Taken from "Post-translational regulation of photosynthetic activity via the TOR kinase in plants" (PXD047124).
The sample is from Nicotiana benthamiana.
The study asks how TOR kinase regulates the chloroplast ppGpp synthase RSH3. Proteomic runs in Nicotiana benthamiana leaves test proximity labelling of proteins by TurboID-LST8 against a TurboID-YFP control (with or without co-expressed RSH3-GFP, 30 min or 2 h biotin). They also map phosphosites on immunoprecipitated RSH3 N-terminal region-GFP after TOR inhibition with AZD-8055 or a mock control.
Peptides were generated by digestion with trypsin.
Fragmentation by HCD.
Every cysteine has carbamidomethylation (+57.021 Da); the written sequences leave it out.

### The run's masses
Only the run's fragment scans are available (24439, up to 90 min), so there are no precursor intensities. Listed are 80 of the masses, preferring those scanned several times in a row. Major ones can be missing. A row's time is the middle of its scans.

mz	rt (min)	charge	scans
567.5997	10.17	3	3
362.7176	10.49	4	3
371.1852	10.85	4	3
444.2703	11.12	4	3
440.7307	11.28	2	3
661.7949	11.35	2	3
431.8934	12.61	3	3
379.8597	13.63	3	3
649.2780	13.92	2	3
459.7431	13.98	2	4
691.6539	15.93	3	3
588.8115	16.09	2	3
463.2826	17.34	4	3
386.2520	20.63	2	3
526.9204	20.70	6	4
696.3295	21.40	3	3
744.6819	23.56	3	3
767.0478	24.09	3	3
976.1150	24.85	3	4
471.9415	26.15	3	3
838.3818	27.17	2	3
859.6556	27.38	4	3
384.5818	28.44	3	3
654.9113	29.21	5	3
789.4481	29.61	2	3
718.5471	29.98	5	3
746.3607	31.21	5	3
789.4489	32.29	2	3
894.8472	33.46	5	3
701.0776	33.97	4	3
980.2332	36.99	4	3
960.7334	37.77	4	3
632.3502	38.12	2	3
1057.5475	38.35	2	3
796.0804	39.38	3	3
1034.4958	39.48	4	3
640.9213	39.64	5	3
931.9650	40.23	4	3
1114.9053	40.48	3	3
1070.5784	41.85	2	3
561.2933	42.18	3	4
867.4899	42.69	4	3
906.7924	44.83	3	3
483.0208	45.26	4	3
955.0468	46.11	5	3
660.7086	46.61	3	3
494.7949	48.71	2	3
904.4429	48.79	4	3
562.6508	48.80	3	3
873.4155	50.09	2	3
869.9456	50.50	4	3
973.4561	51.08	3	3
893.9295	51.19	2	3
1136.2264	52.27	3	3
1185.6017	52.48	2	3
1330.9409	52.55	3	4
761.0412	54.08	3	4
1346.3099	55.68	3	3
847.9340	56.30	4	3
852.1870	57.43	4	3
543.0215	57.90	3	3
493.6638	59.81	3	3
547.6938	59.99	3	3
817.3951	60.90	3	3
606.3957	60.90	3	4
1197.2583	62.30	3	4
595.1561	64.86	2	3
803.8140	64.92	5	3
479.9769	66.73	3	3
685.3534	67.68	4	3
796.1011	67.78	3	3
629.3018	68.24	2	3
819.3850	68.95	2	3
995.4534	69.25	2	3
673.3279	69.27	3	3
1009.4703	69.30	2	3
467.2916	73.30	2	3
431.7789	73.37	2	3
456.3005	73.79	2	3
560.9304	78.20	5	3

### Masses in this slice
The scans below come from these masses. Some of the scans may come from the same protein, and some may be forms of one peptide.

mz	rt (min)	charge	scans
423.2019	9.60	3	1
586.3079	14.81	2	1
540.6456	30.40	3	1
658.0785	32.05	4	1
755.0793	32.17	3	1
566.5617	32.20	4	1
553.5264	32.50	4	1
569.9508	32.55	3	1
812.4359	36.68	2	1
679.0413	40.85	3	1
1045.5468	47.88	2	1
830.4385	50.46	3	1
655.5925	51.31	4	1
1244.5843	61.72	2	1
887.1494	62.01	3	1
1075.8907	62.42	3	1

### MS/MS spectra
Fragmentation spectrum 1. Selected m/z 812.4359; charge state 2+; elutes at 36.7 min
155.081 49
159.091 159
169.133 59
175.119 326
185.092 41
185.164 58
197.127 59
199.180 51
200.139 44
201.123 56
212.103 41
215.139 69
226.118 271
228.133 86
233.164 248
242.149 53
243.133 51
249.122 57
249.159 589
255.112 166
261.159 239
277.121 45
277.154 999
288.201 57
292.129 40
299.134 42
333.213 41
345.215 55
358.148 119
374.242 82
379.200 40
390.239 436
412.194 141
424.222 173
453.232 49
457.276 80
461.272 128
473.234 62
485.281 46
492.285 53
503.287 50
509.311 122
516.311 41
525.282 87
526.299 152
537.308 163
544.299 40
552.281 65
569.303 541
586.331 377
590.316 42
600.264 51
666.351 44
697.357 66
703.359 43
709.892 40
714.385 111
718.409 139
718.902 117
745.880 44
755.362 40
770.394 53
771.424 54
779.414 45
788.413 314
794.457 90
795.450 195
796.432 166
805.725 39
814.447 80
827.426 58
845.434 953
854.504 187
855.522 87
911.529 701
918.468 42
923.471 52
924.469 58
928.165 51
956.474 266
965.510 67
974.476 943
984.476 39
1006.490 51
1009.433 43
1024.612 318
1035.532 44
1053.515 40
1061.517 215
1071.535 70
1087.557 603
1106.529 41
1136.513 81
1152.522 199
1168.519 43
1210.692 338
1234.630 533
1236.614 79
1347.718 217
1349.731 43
Rank 1: LYLFIEGPTEQSVK (very high, 99%)
Source protein: RNA helicase (LOC104238888, A0A1U7XYS9, Nicotiana sylvestris)
Peak assignments:
- y3, 333.213
- y4, 461.272
- y5, 590.316
- y7, 788.413
- y8, 845.434
- y9, 974.476
- y10, 1087.557
- y11, 1234.630
- y12, 1347.718
- b2, 277.154
- b3, 390.239
- b4, 537.308
- y7-H2O, 770.394
- y8-H2O, 827.426
- y9-H2O, 956.474
- a2, 249.159
- a4, 509.311
- internal-GP, 155.081
- internal-IE-CO, 215.139
- internal-LF-CO, 233.164
- internal-IE, 243.133
- internal-LF, 261.159
- internal-LFI, 374.242
- internal-YLF, 424.222
- internal-LFIE, 503.287

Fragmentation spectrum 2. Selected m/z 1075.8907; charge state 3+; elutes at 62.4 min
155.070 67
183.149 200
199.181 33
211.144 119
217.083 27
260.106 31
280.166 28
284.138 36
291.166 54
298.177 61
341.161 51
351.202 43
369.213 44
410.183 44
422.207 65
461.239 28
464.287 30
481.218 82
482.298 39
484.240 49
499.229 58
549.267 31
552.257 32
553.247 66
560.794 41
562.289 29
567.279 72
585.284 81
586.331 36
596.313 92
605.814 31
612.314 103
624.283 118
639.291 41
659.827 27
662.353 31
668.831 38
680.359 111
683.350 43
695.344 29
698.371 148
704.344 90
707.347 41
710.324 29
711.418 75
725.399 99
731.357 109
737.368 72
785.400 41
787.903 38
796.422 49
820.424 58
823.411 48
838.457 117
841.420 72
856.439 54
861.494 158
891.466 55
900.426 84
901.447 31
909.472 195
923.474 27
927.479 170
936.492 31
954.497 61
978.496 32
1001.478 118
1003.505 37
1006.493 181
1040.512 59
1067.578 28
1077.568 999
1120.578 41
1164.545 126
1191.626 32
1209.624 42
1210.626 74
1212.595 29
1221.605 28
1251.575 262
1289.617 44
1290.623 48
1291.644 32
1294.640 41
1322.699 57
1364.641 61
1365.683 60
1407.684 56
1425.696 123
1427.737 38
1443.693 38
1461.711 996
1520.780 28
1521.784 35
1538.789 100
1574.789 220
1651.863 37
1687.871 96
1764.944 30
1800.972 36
Rank 1: SEPLGTISAAPWGSALILPISYTYIAMMGSK (very high, 99%)
Source protein: Glycine cleavage system P protein (LOC107783010, A0A1S3Z4R3, Nicotiana tabacum)
Peak assignments:
- y3, 291.166
- y4, 422.207
- y5, 553.247
- y6, 624.283
- y7, 737.368
- y8, 900.426
- y9, 1001.478
- y10, 1164.545
- y11, 1251.575
- y12, 1364.641
- y13, 1461.711
- y13²⁺, 731.357
- y14, 1574.789
- y14²⁺, 787.903
- y15, 1687.871
- y16, 1800.972
- y17²⁺, 936.492
- b2, 217.083
- b5, 484.240
- b6, 585.284
- b7, 698.371
- b8, 785.400
- b9, 856.439
- b10, 927.479
- b12, 1210.626
- b15, 1425.696
- b16, 1538.789
- b17, 1651.863
- b18, 1764.944
- y13-H2O, 1443.693
- b6-H2O, 567.279
- b7-H2O, 680.359
- b10-H2O, 909.472
- b15-H2O, 1407.684
- b16-H2O, 1520.780
- internal-PL-CO, 183.149
- internal-PL, 211.144
- internal-PIS-H2O, 280.166
- internal-PW, 284.138
- internal-PIS, 298.177
- internal-PWG, 341.161
- internal-PLGT, 369.213
- internal-PISY, 461.239
- internal-PLGTI, 482.298
- internal-PWGSA, 499.229
- internal-PISYT, 562.289
- internal-PWGSAL, 612.314
- b16-H2O M+1, 1521.784

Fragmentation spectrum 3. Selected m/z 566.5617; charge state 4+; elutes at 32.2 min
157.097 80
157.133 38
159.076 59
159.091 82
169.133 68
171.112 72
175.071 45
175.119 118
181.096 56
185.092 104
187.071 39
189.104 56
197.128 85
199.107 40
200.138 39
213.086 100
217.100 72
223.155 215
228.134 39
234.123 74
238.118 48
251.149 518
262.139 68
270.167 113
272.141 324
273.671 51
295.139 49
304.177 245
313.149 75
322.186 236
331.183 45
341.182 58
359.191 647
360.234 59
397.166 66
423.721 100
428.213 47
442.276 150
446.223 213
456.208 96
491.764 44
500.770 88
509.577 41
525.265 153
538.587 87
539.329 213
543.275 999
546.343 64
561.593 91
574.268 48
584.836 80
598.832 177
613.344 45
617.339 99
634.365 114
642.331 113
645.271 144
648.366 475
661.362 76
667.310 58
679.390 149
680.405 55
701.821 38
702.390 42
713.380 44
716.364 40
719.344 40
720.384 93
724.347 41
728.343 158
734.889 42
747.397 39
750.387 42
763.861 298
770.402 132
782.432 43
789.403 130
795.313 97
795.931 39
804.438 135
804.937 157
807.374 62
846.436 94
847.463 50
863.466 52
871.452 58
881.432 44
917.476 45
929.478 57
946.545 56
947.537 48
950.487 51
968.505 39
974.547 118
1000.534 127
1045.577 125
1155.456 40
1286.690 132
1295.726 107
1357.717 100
Rank 1: HLAPFLPSHPVVPTGGIPSPDK (very high, 99%)
Source protein: Glycine cleavage system P protein (LOC107783010, A0A1S3Z4R3, Nicotiana tabacum)
Peak assignments:
- y2, 262.139
- y3, 359.191
- y4, 446.223
- y5, 543.275
- y5²⁺, 272.141
- y7, 713.380
- y8, 770.402
- y9, 871.452
- y10, 968.505
- b2, 251.149
- b3, 322.186
- b6, 679.390
- b8, 863.466
- b9, 1000.534
- b9²⁺, 500.770
- b11²⁺, 598.832
- b12, 1295.726
- b12²⁺, 648.366
- b16²⁺, 804.438
- y3-H2O, 341.182
- y4-H2O, 428.213
- y5-H2O, 525.265
- y10-H2O, 950.487
- b3-H2O, 304.177
- b9-H2O²⁺, 491.764
- a2, 223.155
- internal-PS-CO, 157.097
- internal-TG, 159.076
- internal-PV-CO, 169.133
- internal-GI, 171.112
- internal-PT-H2O, 181.096
- internal-PS, 185.092
- internal-PV, 197.128
- internal-PT, 199.107
- internal-PD, 213.086
- internal-GGI, 228.134
- internal-PTGG, 313.149
- internal-PSHPVV, 617.339
- b16²⁺ M+1, 804.937

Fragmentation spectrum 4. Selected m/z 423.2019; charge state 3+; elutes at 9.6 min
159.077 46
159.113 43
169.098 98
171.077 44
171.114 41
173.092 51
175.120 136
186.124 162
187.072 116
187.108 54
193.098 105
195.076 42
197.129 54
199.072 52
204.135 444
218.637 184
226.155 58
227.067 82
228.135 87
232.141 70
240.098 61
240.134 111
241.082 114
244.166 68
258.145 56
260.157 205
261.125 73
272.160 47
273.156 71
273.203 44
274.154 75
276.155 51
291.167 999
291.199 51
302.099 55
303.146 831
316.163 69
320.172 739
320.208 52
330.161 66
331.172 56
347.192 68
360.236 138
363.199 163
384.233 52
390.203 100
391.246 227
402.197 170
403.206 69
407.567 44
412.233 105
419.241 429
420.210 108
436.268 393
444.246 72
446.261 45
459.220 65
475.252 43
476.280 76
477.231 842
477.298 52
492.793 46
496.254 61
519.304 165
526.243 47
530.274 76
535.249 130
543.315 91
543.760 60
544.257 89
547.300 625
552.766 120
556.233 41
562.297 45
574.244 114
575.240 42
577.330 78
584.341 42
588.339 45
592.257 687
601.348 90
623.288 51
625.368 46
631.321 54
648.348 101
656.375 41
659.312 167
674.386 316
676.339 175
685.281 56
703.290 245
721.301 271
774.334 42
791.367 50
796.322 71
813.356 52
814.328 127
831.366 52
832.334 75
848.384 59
Rank 1: YRVQEDGESGK (very high, 99%)
Source protein: Plasminogen activator inhibitor 1 RNA-binding protein-like isoform X1 (LOC104237175, A0A1U7XBW7, Nicotiana sylvestris)
Peak assignments:
- y2, 204.135
- y3, 291.167
- y4, 420.210
- y5, 477.231
- y6, 592.257
- y7, 721.301
- y10²⁺, 552.766
- b2, 320.172
- b3, 419.241
- b4, 547.300
- b4²⁺, 274.154
- b5, 676.339
- b6, 791.367
- b7, 848.384
- y2-H2O, 186.124
- y2-NH3, 187.108
- y3-H2O, 273.156
- y4-H2O, 402.197
- y5-H2O, 459.220
- y6-H2O, 574.244
- y7-H2O, 703.290
- y8-NH3, 832.334
- y10-H2O²⁺, 543.760
- y10-NH3²⁺, 544.257
- b2-NH3, 303.146
- b4-NH3, 530.274
- b5-NH3, 659.312
- b5-NH3²⁺, 330.161
- b7-NH3, 831.366
- a3, 391.246
- a4, 519.304
- a5, 648.348
- internal-GE-CO, 159.077
- internal-GE, 187.072
- internal-VQ, 228.135
- internal-EDG, 302.099
- internal-RVQ, 384.233
Looks chimeric with: KPAAEKTPVAEK (3+), giving b2 226.155, y2 276.155, y3 347.192, y4 446.261, y5 543.315, b6 625.368

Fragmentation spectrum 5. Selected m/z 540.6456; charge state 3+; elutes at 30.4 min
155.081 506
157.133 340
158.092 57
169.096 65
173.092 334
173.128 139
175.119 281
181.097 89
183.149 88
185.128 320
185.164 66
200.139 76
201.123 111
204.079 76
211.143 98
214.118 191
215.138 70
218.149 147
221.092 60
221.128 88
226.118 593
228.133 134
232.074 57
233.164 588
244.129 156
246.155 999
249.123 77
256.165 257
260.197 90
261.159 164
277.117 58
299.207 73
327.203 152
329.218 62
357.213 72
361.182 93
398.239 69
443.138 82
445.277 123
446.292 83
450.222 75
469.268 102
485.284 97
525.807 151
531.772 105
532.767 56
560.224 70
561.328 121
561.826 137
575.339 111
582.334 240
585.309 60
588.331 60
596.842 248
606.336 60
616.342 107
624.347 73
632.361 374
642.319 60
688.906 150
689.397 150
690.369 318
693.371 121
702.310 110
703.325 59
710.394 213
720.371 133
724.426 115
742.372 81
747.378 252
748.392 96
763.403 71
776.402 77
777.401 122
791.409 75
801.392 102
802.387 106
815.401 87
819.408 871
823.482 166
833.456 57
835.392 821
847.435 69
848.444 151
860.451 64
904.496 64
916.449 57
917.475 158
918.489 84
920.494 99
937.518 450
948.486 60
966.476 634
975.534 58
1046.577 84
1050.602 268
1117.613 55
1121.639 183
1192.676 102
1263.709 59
Rank 1: ATALAAALNLQHNLAK (very high, 99%)
Source protein: RNA helicase (LOC104238888, A0A1U7XYS9, Nicotiana sylvestris)
Peak assignments:
- y2, 218.149
- y4, 445.277
- y5, 582.334
- y6, 710.394
- y7, 823.482
- y8, 937.518
- y8²⁺, 469.268
- y9, 1050.602
- y9²⁺, 525.807
- y10, 1121.639
- y10²⁺, 561.328
- y11, 1192.676
- y11²⁺, 596.842
- y12, 1263.709
- y12²⁺, 632.361
- y13²⁺, 688.906
- y14²⁺, 724.426
- b2, 173.092
- b3, 244.129
- b4, 357.213
- b12²⁺, 588.331
- y2-H2O, 200.139
- y2-NH3, 201.123
- y6-NH3, 693.371
- y8-NH3, 920.494
- b2-H2O, 155.081
- b3-H2O, 226.118
- a4, 329.218
- internal-AAA, 214.118
- internal-ALA, 256.165
- internal-ALAA, 327.203
- y10²⁺ M+1, 561.826

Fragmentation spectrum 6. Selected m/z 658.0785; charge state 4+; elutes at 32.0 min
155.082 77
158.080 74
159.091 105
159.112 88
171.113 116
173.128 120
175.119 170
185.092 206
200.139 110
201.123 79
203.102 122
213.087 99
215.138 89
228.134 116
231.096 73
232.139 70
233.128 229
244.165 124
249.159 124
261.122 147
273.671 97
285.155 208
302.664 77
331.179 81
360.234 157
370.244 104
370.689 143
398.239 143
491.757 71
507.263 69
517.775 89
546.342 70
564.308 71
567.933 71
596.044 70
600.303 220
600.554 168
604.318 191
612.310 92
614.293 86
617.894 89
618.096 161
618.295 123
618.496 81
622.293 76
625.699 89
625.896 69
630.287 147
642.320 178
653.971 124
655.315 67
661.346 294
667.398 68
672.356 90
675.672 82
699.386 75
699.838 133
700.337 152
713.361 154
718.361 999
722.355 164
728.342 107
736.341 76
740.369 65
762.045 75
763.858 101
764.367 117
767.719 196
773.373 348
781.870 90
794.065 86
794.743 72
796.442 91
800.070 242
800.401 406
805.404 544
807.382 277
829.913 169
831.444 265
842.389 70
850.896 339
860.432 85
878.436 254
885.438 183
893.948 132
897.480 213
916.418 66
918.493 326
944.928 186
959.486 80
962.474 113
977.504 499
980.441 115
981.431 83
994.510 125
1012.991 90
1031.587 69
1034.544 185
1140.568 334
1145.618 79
Rank 1: ETPYLTHQIFNSYHTEHELLR selected as M+1 (very high, 99%)
Source protein: Glycine cleavage system P protein (LOC107783010, A0A1S3Z4R3, Nicotiana tabacum)
Peak assignments:
- y1, 175.119
- y5, 667.398
- y6, 796.442
- y7, 897.480
- y8, 1034.544
- y8²⁺, 517.775
- y11²⁺, 699.838
- y12²⁺, 773.373
- y13²⁺, 829.913
- y14²⁺, 893.948
- y15²⁺, 962.474
- y16²⁺, 1012.991
- y16³⁺, 675.672
- y17³⁺, 713.361
- y18³⁺, 767.719
- y19³⁺, 800.070
- y19⁴⁺, 600.303
- b2, 231.096
- b7, 842.389
- b17³⁺, 700.337
- y12-H2O²⁺, 764.367
- y14-NH3²⁺, 885.438
- b2-H2O, 213.087
- a2, 203.102
- internal-PYLTH, 612.310
- internal-PYLTHQ, 740.369
- y19⁴⁺ M+1, 600.554
- y19³⁺ M+1, 800.401

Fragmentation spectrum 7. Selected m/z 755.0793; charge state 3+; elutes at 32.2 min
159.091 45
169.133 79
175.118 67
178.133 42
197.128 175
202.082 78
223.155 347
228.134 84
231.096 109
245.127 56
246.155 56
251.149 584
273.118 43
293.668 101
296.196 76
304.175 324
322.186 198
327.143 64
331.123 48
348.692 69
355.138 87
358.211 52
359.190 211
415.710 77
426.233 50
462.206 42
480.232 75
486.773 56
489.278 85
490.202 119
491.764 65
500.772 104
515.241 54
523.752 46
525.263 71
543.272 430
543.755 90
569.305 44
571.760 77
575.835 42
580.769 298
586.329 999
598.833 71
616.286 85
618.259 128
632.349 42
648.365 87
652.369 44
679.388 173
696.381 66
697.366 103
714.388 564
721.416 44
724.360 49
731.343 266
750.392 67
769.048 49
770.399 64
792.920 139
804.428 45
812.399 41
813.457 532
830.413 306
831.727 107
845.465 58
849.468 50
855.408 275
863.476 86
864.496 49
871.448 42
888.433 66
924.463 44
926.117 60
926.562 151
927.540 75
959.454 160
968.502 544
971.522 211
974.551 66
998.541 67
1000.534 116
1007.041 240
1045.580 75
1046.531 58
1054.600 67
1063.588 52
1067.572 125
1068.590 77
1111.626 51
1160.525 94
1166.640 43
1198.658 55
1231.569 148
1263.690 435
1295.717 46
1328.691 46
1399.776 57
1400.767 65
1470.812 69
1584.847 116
The same neutral mass as scan 3, in a different charge state and at about the same time. The peaks in common include scan 3's b12, b12²⁺, b16²⁺, y3, y5, y8, y9 and y10.
Rank 1: HLAPFLPSHPVVPTGGIPSPDK (very high, 99%)
Source protein: Glycine cleavage system P protein (LOC107783010, A0A1S3Z4R3, Nicotiana tabacum)
Peak assignments:
- y3, 359.190
- y5, 543.272
- y8, 770.399
- y9, 871.448
- y10, 968.502
- y11, 1067.572
- y12, 1166.640
- y13, 1263.690
- y13²⁺, 632.349
- y14, 1400.767
- y16, 1584.847
- y16²⁺, 792.920
- y17²⁺, 849.468
- y19²⁺, 971.522
- y20²⁺, 1007.041
- y21²⁺, 1063.588
- b2, 251.149
- b3, 322.186
- b6, 679.388
- b8, 863.476
- b9, 1000.534
- b9²⁺, 500.772
- b11²⁺, 598.833
- b12, 1295.717
- b12²⁺, 648.365
- b16²⁺, 804.428
- y5-H2O, 525.263
- y20-NH3²⁺, 998.541
- b3-H2O, 304.175
- b8-H2O, 845.465
- b9-H2O²⁺, 491.764
- a2, 223.155
- internal-PV-CO, 169.133
- internal-PV, 197.128
- internal-GGI, 228.134
- internal-PF, 245.127
- internal-PVV, 296.196
- internal-PFL, 358.211
- internal-PTGGI, 426.233

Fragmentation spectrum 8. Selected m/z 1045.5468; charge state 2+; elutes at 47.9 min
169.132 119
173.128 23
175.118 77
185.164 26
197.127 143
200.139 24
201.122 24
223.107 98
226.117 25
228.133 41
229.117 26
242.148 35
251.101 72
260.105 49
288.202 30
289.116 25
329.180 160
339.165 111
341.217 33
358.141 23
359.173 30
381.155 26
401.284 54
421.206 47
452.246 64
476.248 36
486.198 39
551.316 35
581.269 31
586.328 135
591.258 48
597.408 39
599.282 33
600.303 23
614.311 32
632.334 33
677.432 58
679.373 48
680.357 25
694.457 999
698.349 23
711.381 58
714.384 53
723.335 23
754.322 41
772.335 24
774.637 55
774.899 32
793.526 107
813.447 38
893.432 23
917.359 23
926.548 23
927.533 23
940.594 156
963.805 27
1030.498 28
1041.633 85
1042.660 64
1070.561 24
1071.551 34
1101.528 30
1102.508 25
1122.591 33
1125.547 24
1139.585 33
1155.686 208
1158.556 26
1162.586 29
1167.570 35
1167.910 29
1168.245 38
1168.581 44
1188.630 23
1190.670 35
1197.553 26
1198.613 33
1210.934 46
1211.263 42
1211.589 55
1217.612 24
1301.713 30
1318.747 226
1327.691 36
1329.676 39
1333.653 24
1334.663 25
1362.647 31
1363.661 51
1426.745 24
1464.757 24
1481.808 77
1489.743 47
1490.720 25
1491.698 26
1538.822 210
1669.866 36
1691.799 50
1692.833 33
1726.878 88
Rank 1: SYIGMGYYNTFVPPVILR (very high, 99%)
Source protein: Glycine cleavage system P protein (LOC107783010, A0A1S3Z4R3, Nicotiana tabacum)
Peak assignments:
- y1, 175.118
- y2, 288.202
- y3, 401.284
- y5, 597.408
- y6, 694.457
- y7, 793.526
- y8, 940.594
- y9, 1041.633
- y10, 1155.686
- y11, 1318.747
- y12, 1481.808
- y13, 1538.822
- y14, 1669.866
- y15, 1726.878
- b2, 251.101
- b4, 421.206
- b7, 772.335
- y6-NH3, 677.432
- y11-NH3, 1301.713
- b6-H2O, 591.258
- b7-H2O, 754.322
- a2, 223.107
- internal-VP-CO, 169.132
- internal-VP, 197.127
- internal-IGMG, 359.173

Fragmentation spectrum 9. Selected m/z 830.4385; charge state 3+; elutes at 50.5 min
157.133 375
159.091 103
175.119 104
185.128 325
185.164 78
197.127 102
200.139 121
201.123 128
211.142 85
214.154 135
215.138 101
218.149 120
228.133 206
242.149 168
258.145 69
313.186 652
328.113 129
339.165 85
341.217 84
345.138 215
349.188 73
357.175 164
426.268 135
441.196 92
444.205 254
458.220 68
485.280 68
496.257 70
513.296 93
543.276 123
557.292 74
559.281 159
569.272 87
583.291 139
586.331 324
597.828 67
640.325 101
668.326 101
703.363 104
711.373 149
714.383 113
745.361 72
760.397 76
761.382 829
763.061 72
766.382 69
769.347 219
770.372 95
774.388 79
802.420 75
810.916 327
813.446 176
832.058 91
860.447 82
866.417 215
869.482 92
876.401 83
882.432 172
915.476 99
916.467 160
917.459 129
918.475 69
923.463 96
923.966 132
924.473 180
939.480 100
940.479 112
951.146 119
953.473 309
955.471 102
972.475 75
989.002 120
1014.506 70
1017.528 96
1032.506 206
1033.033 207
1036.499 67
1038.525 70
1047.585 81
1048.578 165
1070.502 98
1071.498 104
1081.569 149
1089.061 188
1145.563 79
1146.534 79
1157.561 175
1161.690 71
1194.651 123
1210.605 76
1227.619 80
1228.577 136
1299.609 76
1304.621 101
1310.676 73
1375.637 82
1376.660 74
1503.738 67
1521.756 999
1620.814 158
Rank 1: ALQLSEQVVPDDLKALADSFMAK (very high, 99%)
Source protein: RNA helicase (LOC104238888, A0A1U7XYS9, Nicotiana sylvestris)
Peak assignments:
- y2, 218.149
- y3, 349.188
- y4, 496.257
- y5, 583.291
- y7, 769.347
- y8, 882.432
- y9, 953.473
- y10, 1081.569
- y11, 1194.651
- y11²⁺, 597.828
- y14, 1521.756
- y14²⁺, 761.382
- y15, 1620.814
- y15²⁺, 810.916
- y16²⁺, 860.447
- y17²⁺, 924.473
- y18²⁺, 989.002
- y19²⁺, 1032.506
- y20²⁺, 1089.061
- b2, 185.128
- b3, 313.186
- b4, 426.268
- b5, 513.296
- b8, 869.482
- y2-H2O, 200.139
- y2-NH3, 201.123
- y14-H2O, 1503.738
- y17-H2O²⁺, 915.476
- b10-H2O, 1047.585
- b10-NH3, 1048.578
- b14-NH3²⁺, 760.397
- a2, 157.133
- internal-VP, 197.127
- internal-LQ-CO, 214.154
- internal-QV, 228.133
- internal-LQ, 242.149
- internal-PDD, 328.113
- internal-EQV-H2O, 339.165
- internal-SEQ, 345.138
- internal-EQV, 357.175
- internal-PDDL, 441.196
- internal-SEQV, 444.205
- internal-QLSE, 458.220
- internal-PDDLKA, 640.325

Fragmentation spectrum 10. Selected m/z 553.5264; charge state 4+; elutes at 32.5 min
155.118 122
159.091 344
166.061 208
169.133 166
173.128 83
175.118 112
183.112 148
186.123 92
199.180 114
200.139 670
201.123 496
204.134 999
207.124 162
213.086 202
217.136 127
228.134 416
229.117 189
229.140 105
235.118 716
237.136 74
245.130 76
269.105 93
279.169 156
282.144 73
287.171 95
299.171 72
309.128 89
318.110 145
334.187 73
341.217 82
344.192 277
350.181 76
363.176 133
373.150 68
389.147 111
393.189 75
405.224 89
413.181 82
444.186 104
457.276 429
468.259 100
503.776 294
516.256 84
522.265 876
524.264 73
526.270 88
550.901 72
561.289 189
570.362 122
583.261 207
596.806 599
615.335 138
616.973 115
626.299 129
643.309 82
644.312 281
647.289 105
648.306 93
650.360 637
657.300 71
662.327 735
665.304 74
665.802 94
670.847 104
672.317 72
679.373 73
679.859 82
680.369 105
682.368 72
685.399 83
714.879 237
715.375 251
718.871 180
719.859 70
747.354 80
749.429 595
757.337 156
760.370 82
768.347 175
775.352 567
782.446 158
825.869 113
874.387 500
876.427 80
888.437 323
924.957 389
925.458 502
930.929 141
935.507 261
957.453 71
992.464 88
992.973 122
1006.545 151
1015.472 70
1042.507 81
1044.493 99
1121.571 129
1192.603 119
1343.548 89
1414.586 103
Rank 1: GAPHPPSMLMADAWVKPYSR (very high, 99%)
Source protein: Glycine cleavage system P protein (LOC107783010, A0A1S3Z4R3, Nicotiana tabacum)
Peak assignments:
- y1, 175.118
- y4, 522.265
- y5, 650.360
- y6, 749.429
- y7, 935.507
- y7²⁺, 468.259
- y8, 1006.545
- y8²⁺, 503.776
- y9, 1121.571
- y9²⁺, 561.289
- y10, 1192.603
- y10²⁺, 596.806
- y11²⁺, 662.327
- y12²⁺, 718.871
- y15²⁺, 876.427
- y16²⁺, 924.957
- y16³⁺, 616.973
- b4, 363.176
- b7, 644.312
- b8, 775.352
- b9, 888.437
- b7-H2O, 626.299
- b8-H2O, 757.337
- a8, 747.354
- internal-PPS, 282.144
- internal-MAD, 318.110
- internal-DAW, 373.150
- internal-MADA, 389.147
- internal-PPSM, 413.181
- internal-ADAW, 444.186
- internal-PHPPS, 516.256
- internal-PPSML, 526.270
- imm. W, 159.091
- y16²⁺ M+1, 925.458

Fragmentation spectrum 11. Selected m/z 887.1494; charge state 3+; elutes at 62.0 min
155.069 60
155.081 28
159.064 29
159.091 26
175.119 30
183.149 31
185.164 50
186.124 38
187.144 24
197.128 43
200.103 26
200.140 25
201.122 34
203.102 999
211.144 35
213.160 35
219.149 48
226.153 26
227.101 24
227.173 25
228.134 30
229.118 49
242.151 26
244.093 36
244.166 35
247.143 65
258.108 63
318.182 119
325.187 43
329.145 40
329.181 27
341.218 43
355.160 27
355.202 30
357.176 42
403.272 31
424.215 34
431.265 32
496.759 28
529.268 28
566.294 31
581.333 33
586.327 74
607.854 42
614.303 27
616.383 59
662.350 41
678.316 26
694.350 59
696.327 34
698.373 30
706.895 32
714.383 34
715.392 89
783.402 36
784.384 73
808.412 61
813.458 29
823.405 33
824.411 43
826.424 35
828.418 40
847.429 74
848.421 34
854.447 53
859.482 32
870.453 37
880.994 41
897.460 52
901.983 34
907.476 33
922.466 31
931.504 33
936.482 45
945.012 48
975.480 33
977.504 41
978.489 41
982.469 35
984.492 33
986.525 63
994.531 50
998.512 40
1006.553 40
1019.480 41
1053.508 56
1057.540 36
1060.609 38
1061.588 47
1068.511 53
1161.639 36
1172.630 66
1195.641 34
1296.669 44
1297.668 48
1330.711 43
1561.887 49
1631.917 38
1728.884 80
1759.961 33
Rank 1: VFALGKPVTFTAQSIAQEVENLIPS (very high, 99%)
Source protein: Glycine cleavage system P protein (LOC107783010, A0A1S3Z4R3, Nicotiana tabacum)
Peak assignments:
- y2, 203.102
- b2, 247.143
- b3, 318.182
- b4, 431.265
- b6, 616.383
- b10, 1060.609
- b11²⁺, 581.333
- b16, 1631.917
- b17, 1759.961
- b18²⁺, 945.012
- b19²⁺, 994.531
- b22²⁺, 1172.630
- y16-H2O, 1728.884
- b12-H2O²⁺, 607.854
- b14-H2O²⁺, 715.392
- b18-NH3²⁺, 936.482
- a2, 219.149
- a4, 403.272
- internal-ALG, 242.151
- internal-AQE, 329.145
- internal-QSI, 329.181
- internal-NLI, 341.218
- internal-QEV, 357.176

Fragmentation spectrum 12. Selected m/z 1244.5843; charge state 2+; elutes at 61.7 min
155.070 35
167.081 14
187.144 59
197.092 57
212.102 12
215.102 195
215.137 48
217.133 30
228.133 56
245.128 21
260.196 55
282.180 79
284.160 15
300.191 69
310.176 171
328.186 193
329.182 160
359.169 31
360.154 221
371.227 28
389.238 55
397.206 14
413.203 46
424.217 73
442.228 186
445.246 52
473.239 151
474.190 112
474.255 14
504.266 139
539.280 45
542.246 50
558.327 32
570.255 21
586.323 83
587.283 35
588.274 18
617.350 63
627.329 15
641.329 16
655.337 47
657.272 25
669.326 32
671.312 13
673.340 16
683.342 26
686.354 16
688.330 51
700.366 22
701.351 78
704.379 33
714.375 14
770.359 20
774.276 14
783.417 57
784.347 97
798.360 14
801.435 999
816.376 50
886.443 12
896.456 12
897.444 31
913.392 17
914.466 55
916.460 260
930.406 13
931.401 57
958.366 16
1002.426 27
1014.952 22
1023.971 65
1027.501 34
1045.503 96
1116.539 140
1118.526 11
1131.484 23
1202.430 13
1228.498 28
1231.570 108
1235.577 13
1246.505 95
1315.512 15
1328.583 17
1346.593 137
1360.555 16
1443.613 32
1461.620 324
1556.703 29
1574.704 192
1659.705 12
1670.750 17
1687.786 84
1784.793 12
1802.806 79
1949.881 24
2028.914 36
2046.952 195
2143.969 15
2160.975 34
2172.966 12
Rank 1: (ac)-ATLNPFDLLDDDAEDPSLDELK (very high, 99%)
Source protein: Plasminogen activator inhibitor 1 RNA-binding protein-like isoform X1 (LOC104237175, A0A1U7XBW7, Nicotiana sylvestris)
Peak assignments:
- y2, 260.196
- y3, 389.238
- y4, 504.266
- y5, 617.350
- y6, 704.379
- y7, 801.435
- y8, 916.460
- y9, 1045.503
- y10, 1116.539
- y11, 1231.570
- y12, 1346.593
- y13, 1461.620
- y14, 1574.704
- y15, 1687.786
- y16, 1802.806
- y17, 1949.881
- y18, 2046.952
- y18²⁺, 1023.971
- y19, 2160.975
- b2, 215.102
- b3, 328.186
- b4, 442.228
- b5, 539.280
- b6, 686.354
- b8, 914.466
- b16, 1784.793
- y3-H2O, 371.227
- y7-H2O, 783.417
- y9-H2O, 1027.501
- y12-H2O, 1328.583
- y13-H2O, 1443.613
- y14-H2O, 1556.703
- y15-NH3, 1670.750
- y18-H2O, 2028.914
- y19-NH3, 2143.969
- b2-H2O, 197.092
- b3-H2O, 310.176
- b4-H2O, 424.217
- b6-NH3, 669.326
- b7-NH3, 784.347
- b8-H2O, 896.456
- a3, 300.191
- prec-H2O²⁺, 1235.577
- internal-TL-CO, 187.144
- internal-NP, 212.102
- internal-TL, 215.137
- internal-PF-CO, 217.133
- internal-LN, 228.133
- internal-PF, 245.128
- internal-TLN, 329.182
- internal-NPF, 359.169
- internal-PFD, 360.154
- internal-DPSL, 413.203
- internal-PFDL, 473.239
- internal-PSLDE, 542.246
- internal-PFDLL, 586.323
- internal-PFDLLD, 701.351

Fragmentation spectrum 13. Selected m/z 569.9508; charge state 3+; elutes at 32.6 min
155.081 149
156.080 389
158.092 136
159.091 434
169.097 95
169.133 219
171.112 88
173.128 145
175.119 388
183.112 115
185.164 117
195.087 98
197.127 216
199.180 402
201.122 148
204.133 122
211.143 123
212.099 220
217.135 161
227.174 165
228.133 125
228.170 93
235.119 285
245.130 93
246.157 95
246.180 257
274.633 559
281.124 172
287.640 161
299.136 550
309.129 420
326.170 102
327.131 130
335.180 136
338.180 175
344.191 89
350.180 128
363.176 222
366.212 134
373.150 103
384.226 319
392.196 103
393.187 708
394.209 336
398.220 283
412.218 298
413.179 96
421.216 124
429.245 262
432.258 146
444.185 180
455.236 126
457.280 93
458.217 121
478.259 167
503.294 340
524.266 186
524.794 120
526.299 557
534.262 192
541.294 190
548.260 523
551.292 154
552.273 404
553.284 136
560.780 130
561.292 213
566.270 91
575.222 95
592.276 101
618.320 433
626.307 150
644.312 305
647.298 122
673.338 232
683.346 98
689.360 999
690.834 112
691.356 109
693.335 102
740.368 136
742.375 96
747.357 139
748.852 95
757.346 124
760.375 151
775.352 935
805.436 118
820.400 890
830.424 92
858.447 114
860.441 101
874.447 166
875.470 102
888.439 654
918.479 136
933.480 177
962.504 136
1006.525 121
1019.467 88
Compared with scan 10, the neutral mass is about 503.25 Da lighter. The peaks in common include scan 10's b4, b7, b8 and b9. Moved by the same mass: scan 10's y6 to 246.180 (y2 here), y7 to 432.258 (y3 here), y8 to 503.294 (y4 here), y9 to 618.320 (y5 here), y10 to 689.360 (y6 here).
Rank 1: GAPHPPSMLMADAWVK (very high, 99%)
Source protein: Glycine cleavage system P protein (LOC107783010, A0A1S3Z4R3, Nicotiana tabacum)
Peak assignments:
- y2, 246.180
- y3, 432.258
- y4, 503.294
- y5, 618.320
- y6, 689.360
- y7, 820.400
- y8, 933.480
- y12²⁺, 673.338
- b4, 363.176
- b7, 644.312
- b8, 775.352
- b9, 888.439
- b10, 1019.467
- y2-H2O, 228.170
- b7-H2O, 626.307
- b8-H2O, 757.346
- a4, 335.180
- a8, 747.357
- a9, 860.441
- internal-DAW, 373.150
- internal-ADAW, 444.185
- internal-PHPPSM, 647.298
- imm. W, 159.091

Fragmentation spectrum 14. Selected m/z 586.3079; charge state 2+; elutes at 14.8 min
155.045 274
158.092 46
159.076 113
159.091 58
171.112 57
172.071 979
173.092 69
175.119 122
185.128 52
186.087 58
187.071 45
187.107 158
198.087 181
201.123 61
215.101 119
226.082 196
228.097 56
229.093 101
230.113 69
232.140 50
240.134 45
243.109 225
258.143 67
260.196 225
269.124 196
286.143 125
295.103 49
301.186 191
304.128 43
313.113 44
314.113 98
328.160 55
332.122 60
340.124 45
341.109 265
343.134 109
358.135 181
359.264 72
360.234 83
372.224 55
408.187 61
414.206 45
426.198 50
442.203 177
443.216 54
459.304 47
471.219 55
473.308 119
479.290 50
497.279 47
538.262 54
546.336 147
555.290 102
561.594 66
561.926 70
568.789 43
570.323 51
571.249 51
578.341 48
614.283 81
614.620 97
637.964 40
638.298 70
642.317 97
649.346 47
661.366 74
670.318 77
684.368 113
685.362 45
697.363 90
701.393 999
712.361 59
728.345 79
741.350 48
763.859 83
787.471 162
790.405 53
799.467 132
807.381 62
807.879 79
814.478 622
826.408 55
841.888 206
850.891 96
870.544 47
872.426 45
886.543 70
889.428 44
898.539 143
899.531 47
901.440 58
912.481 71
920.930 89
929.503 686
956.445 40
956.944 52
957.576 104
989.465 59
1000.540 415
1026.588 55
Rank 1: GNADINNNVLK (very high, 99%)
Source protein: Glycine cleavage system P protein (LOC107783010, A0A1S3Z4R3, Nicotiana tabacum)
Peak assignments:
- y2, 260.196
- y3, 359.264
- y4, 473.308
- y6, 701.393
- y7, 814.478
- y8, 929.503
- y9, 1000.540
- b2, 172.071
- b3, 243.109
- b4, 358.135
- b5, 471.219
- y5-NH3, 570.323
- y6-NH3, 684.368
- y8-NH3, 912.481
- b2-NH3, 155.045
- b3-NH3, 226.082
- b4-H2O, 340.124
- b4-NH3, 341.109
- internal-NA-CO, 158.092
- internal-AD-CO, 159.076
- internal-NA, 186.087
- internal-AD, 187.071
- internal-NN, 229.093
- internal-NNV, 328.160
- internal-NNN, 343.134
- internal-NNNV, 442.203

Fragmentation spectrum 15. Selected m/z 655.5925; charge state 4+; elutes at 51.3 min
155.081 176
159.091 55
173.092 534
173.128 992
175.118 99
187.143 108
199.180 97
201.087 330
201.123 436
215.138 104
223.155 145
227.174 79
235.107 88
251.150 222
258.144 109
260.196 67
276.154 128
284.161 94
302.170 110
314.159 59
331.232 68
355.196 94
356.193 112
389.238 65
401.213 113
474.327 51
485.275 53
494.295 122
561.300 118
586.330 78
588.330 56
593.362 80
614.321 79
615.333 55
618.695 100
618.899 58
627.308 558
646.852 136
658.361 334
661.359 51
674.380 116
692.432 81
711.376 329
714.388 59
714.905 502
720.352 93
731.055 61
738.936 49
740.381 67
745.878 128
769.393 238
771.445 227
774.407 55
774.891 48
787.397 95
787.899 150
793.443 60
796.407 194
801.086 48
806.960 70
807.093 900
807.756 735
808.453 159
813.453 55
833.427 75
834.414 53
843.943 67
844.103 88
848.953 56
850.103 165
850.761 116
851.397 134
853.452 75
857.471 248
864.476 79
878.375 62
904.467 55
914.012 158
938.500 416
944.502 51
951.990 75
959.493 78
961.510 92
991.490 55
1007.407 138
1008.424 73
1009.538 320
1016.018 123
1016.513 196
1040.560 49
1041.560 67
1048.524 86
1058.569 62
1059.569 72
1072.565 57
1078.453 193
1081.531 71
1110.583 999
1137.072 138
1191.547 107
Rank 1: AELDRFCDALISIREEIAQIEK (very high, 99%)
Source protein: Glycine cleavage system P protein (LOC107783010, A0A1S3Z4R3, Nicotiana tabacum)
Peak assignments:
- y2, 276.154
- y3, 389.238
- y5, 588.330
- y8, 959.493
- y11²⁺, 658.361
- y12²⁺, 714.905
- y13²⁺, 771.445
- y14²⁺, 806.960
- y15²⁺, 864.476
- y16²⁺, 944.502
- y18³⁺, 731.055
- y19³⁺, 769.393
- y20³⁺, 807.093
- y21³⁺, 850.103
- b2, 201.087
- b8, 1007.407
- b9, 1078.453
- b10, 1191.547
- b17²⁺, 1016.513
- y2-H2O, 258.144
- a2, 173.092
Looks chimeric with: TVTAMDVVYALK (2+), giving b2 201.123, y2 260.196, b3 302.170, y3 331.232, y4 494.295, y5 593.362, y6 692.432, y8 938.500, y9 1009.538, y10 1110.583

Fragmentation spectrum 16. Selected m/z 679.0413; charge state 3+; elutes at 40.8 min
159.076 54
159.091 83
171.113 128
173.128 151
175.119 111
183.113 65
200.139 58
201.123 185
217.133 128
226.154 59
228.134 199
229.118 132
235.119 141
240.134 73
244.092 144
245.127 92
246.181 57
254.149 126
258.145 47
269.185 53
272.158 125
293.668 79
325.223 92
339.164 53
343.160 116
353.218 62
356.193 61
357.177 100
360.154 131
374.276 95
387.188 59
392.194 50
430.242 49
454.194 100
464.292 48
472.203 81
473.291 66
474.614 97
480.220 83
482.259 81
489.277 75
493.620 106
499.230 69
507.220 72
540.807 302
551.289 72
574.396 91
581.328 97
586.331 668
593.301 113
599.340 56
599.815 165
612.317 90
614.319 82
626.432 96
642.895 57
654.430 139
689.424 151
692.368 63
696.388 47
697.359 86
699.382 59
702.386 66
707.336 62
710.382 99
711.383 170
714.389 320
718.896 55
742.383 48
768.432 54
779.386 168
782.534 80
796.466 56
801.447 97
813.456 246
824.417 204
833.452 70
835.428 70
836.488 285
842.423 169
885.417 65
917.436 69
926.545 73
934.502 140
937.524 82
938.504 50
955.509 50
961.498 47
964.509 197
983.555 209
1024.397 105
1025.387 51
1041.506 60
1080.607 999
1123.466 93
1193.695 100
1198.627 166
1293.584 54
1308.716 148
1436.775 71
Rank 1: LGTVEVQDLPFFDTVKVK (low, 50%) / IGTVEVQDLPFFDTVKVK (low, 50%)
Leucine and isoleucine cannot be told apart here.
Source protein: Glycine cleavage system P protein (LOC107783010, A0A1S3Z4R3, Nicotiana tabacum)
Peak assignments, assuming the first:
- y2, 246.181
- y3, 374.276
- y5, 574.396
- y6, 689.424
- y7, 836.488
- y8, 983.555
- y9, 1080.607
- y9²⁺, 540.807
- y10, 1193.695
- y11, 1308.716
- y12, 1436.775
- y12²⁺, 718.896
- y13²⁺, 768.432
- b2, 171.113
- b3, 272.158
- b6, 599.340
- b8, 842.423
- b9, 955.509
- b3-H2O, 254.149
- b4-H2O, 353.218
- b5-H2O, 482.259
- b6-H2O, 581.328
- b8-H2O, 824.417
- internal-GTV-H2O, 240.134
- internal-GTV, 258.145
- internal-EVQ-H2O, 339.164
- internal-VQD, 343.160
- internal-EVQ, 357.177
- internal-GTVE, 387.188
- internal-PFF, 392.194
- internal-EVQD, 472.203
- internal-PFFD, 507.220
- internal-PFFDTV, 707.336

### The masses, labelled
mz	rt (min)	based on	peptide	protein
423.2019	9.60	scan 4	YRVQEDGESGK	Plasminogen activator inhibitor 1 RNA-binding protein-like isoform X1 (A0A1U7XBW7)
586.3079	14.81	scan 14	GNADINNNVLK	Glycine cleavage system P protein (A0A1S3Z4R3)
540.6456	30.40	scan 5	ATALAAALNLQHNLAK	RNA helicase (A0A1U7XYS9)
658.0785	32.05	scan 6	ETPYLTHQIFNSYHTEHELLR selected as M+1	Glycine cleavage system P protein (A0A1S3Z4R3)
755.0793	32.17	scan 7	HLAPFLPSHPVVPTGGIPSPDK	Glycine cleavage system P protein (A0A1S3Z4R3)
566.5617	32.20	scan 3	HLAPFLPSHPVVPTGGIPSPDK	Glycine cleavage system P protein (A0A1S3Z4R3)
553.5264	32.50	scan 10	GAPHPPSMLMADAWVKPYSR	Glycine cleavage system P protein (A0A1S3Z4R3)
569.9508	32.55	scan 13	GAPHPPSMLMADAWVK	Glycine cleavage system P protein (A0A1S3Z4R3)
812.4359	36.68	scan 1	LYLFIEGPTEQSVK	RNA helicase (A0A1U7XYS9)
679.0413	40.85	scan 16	LGTVEVQDLPFFDTVKVK (I or L uncertain)	Glycine cleavage system P protein (A0A1S3Z4R3)
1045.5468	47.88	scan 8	SYIGMGYYNTFVPPVILR	Glycine cleavage system P protein (A0A1S3Z4R3)
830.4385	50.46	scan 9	ALQLSEQVVPDDLKALADSFMAK	RNA helicase (A0A1U7XYS9)
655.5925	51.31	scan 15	AELDRFCDALISIREEIAQIEK	Glycine cleavage system P protein (A0A1S3Z4R3)
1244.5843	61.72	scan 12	(ac)-ATLNPFDLLDDDAEDPSLDELK	Plasminogen activator inhibitor 1 RNA-binding protein-like isoform X1 (A0A1U7XBW7)
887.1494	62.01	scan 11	VFALGKPVTFTAQSIAQEVENLIPS	Glycine cleavage system P protein (A0A1S3Z4R3)
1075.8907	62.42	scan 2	SEPLGTISAAPWGSALILPISYTYIAMMGSK	Glycine cleavage system P protein (A0A1S3Z4R3)

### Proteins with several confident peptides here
- Scans 1, 5 and 9: 3 peptides of RNA helicase (LOC104238888, A0A1U7XYS9, Nicotiana sylvestris). These scans cover residues 861-883, 1018-1033 and 1097-1110 of its 1142 residues.
- Scans 2, 3, 6, 7, 8, 10, 11, 13, 14, 15 and 16: 10 peptides of Glycine cleavage system P protein (LOC107783010, A0A1S3Z4R3, Nicotiana tabacum). These scans cover residues 157-174, 452-469, 514-538, 543-563, 802-854 and 944-996 of its 1046 residues.
- Scans 4 and 12: 2 peptides of Plasminogen activator inhibitor 1 RNA-binding protein-like isoform X1 (LOC104237175, A0A1U7XBW7, Nicotiana sylvestris). These scans cover residues 2-23 and 118-128 of its 374 residues.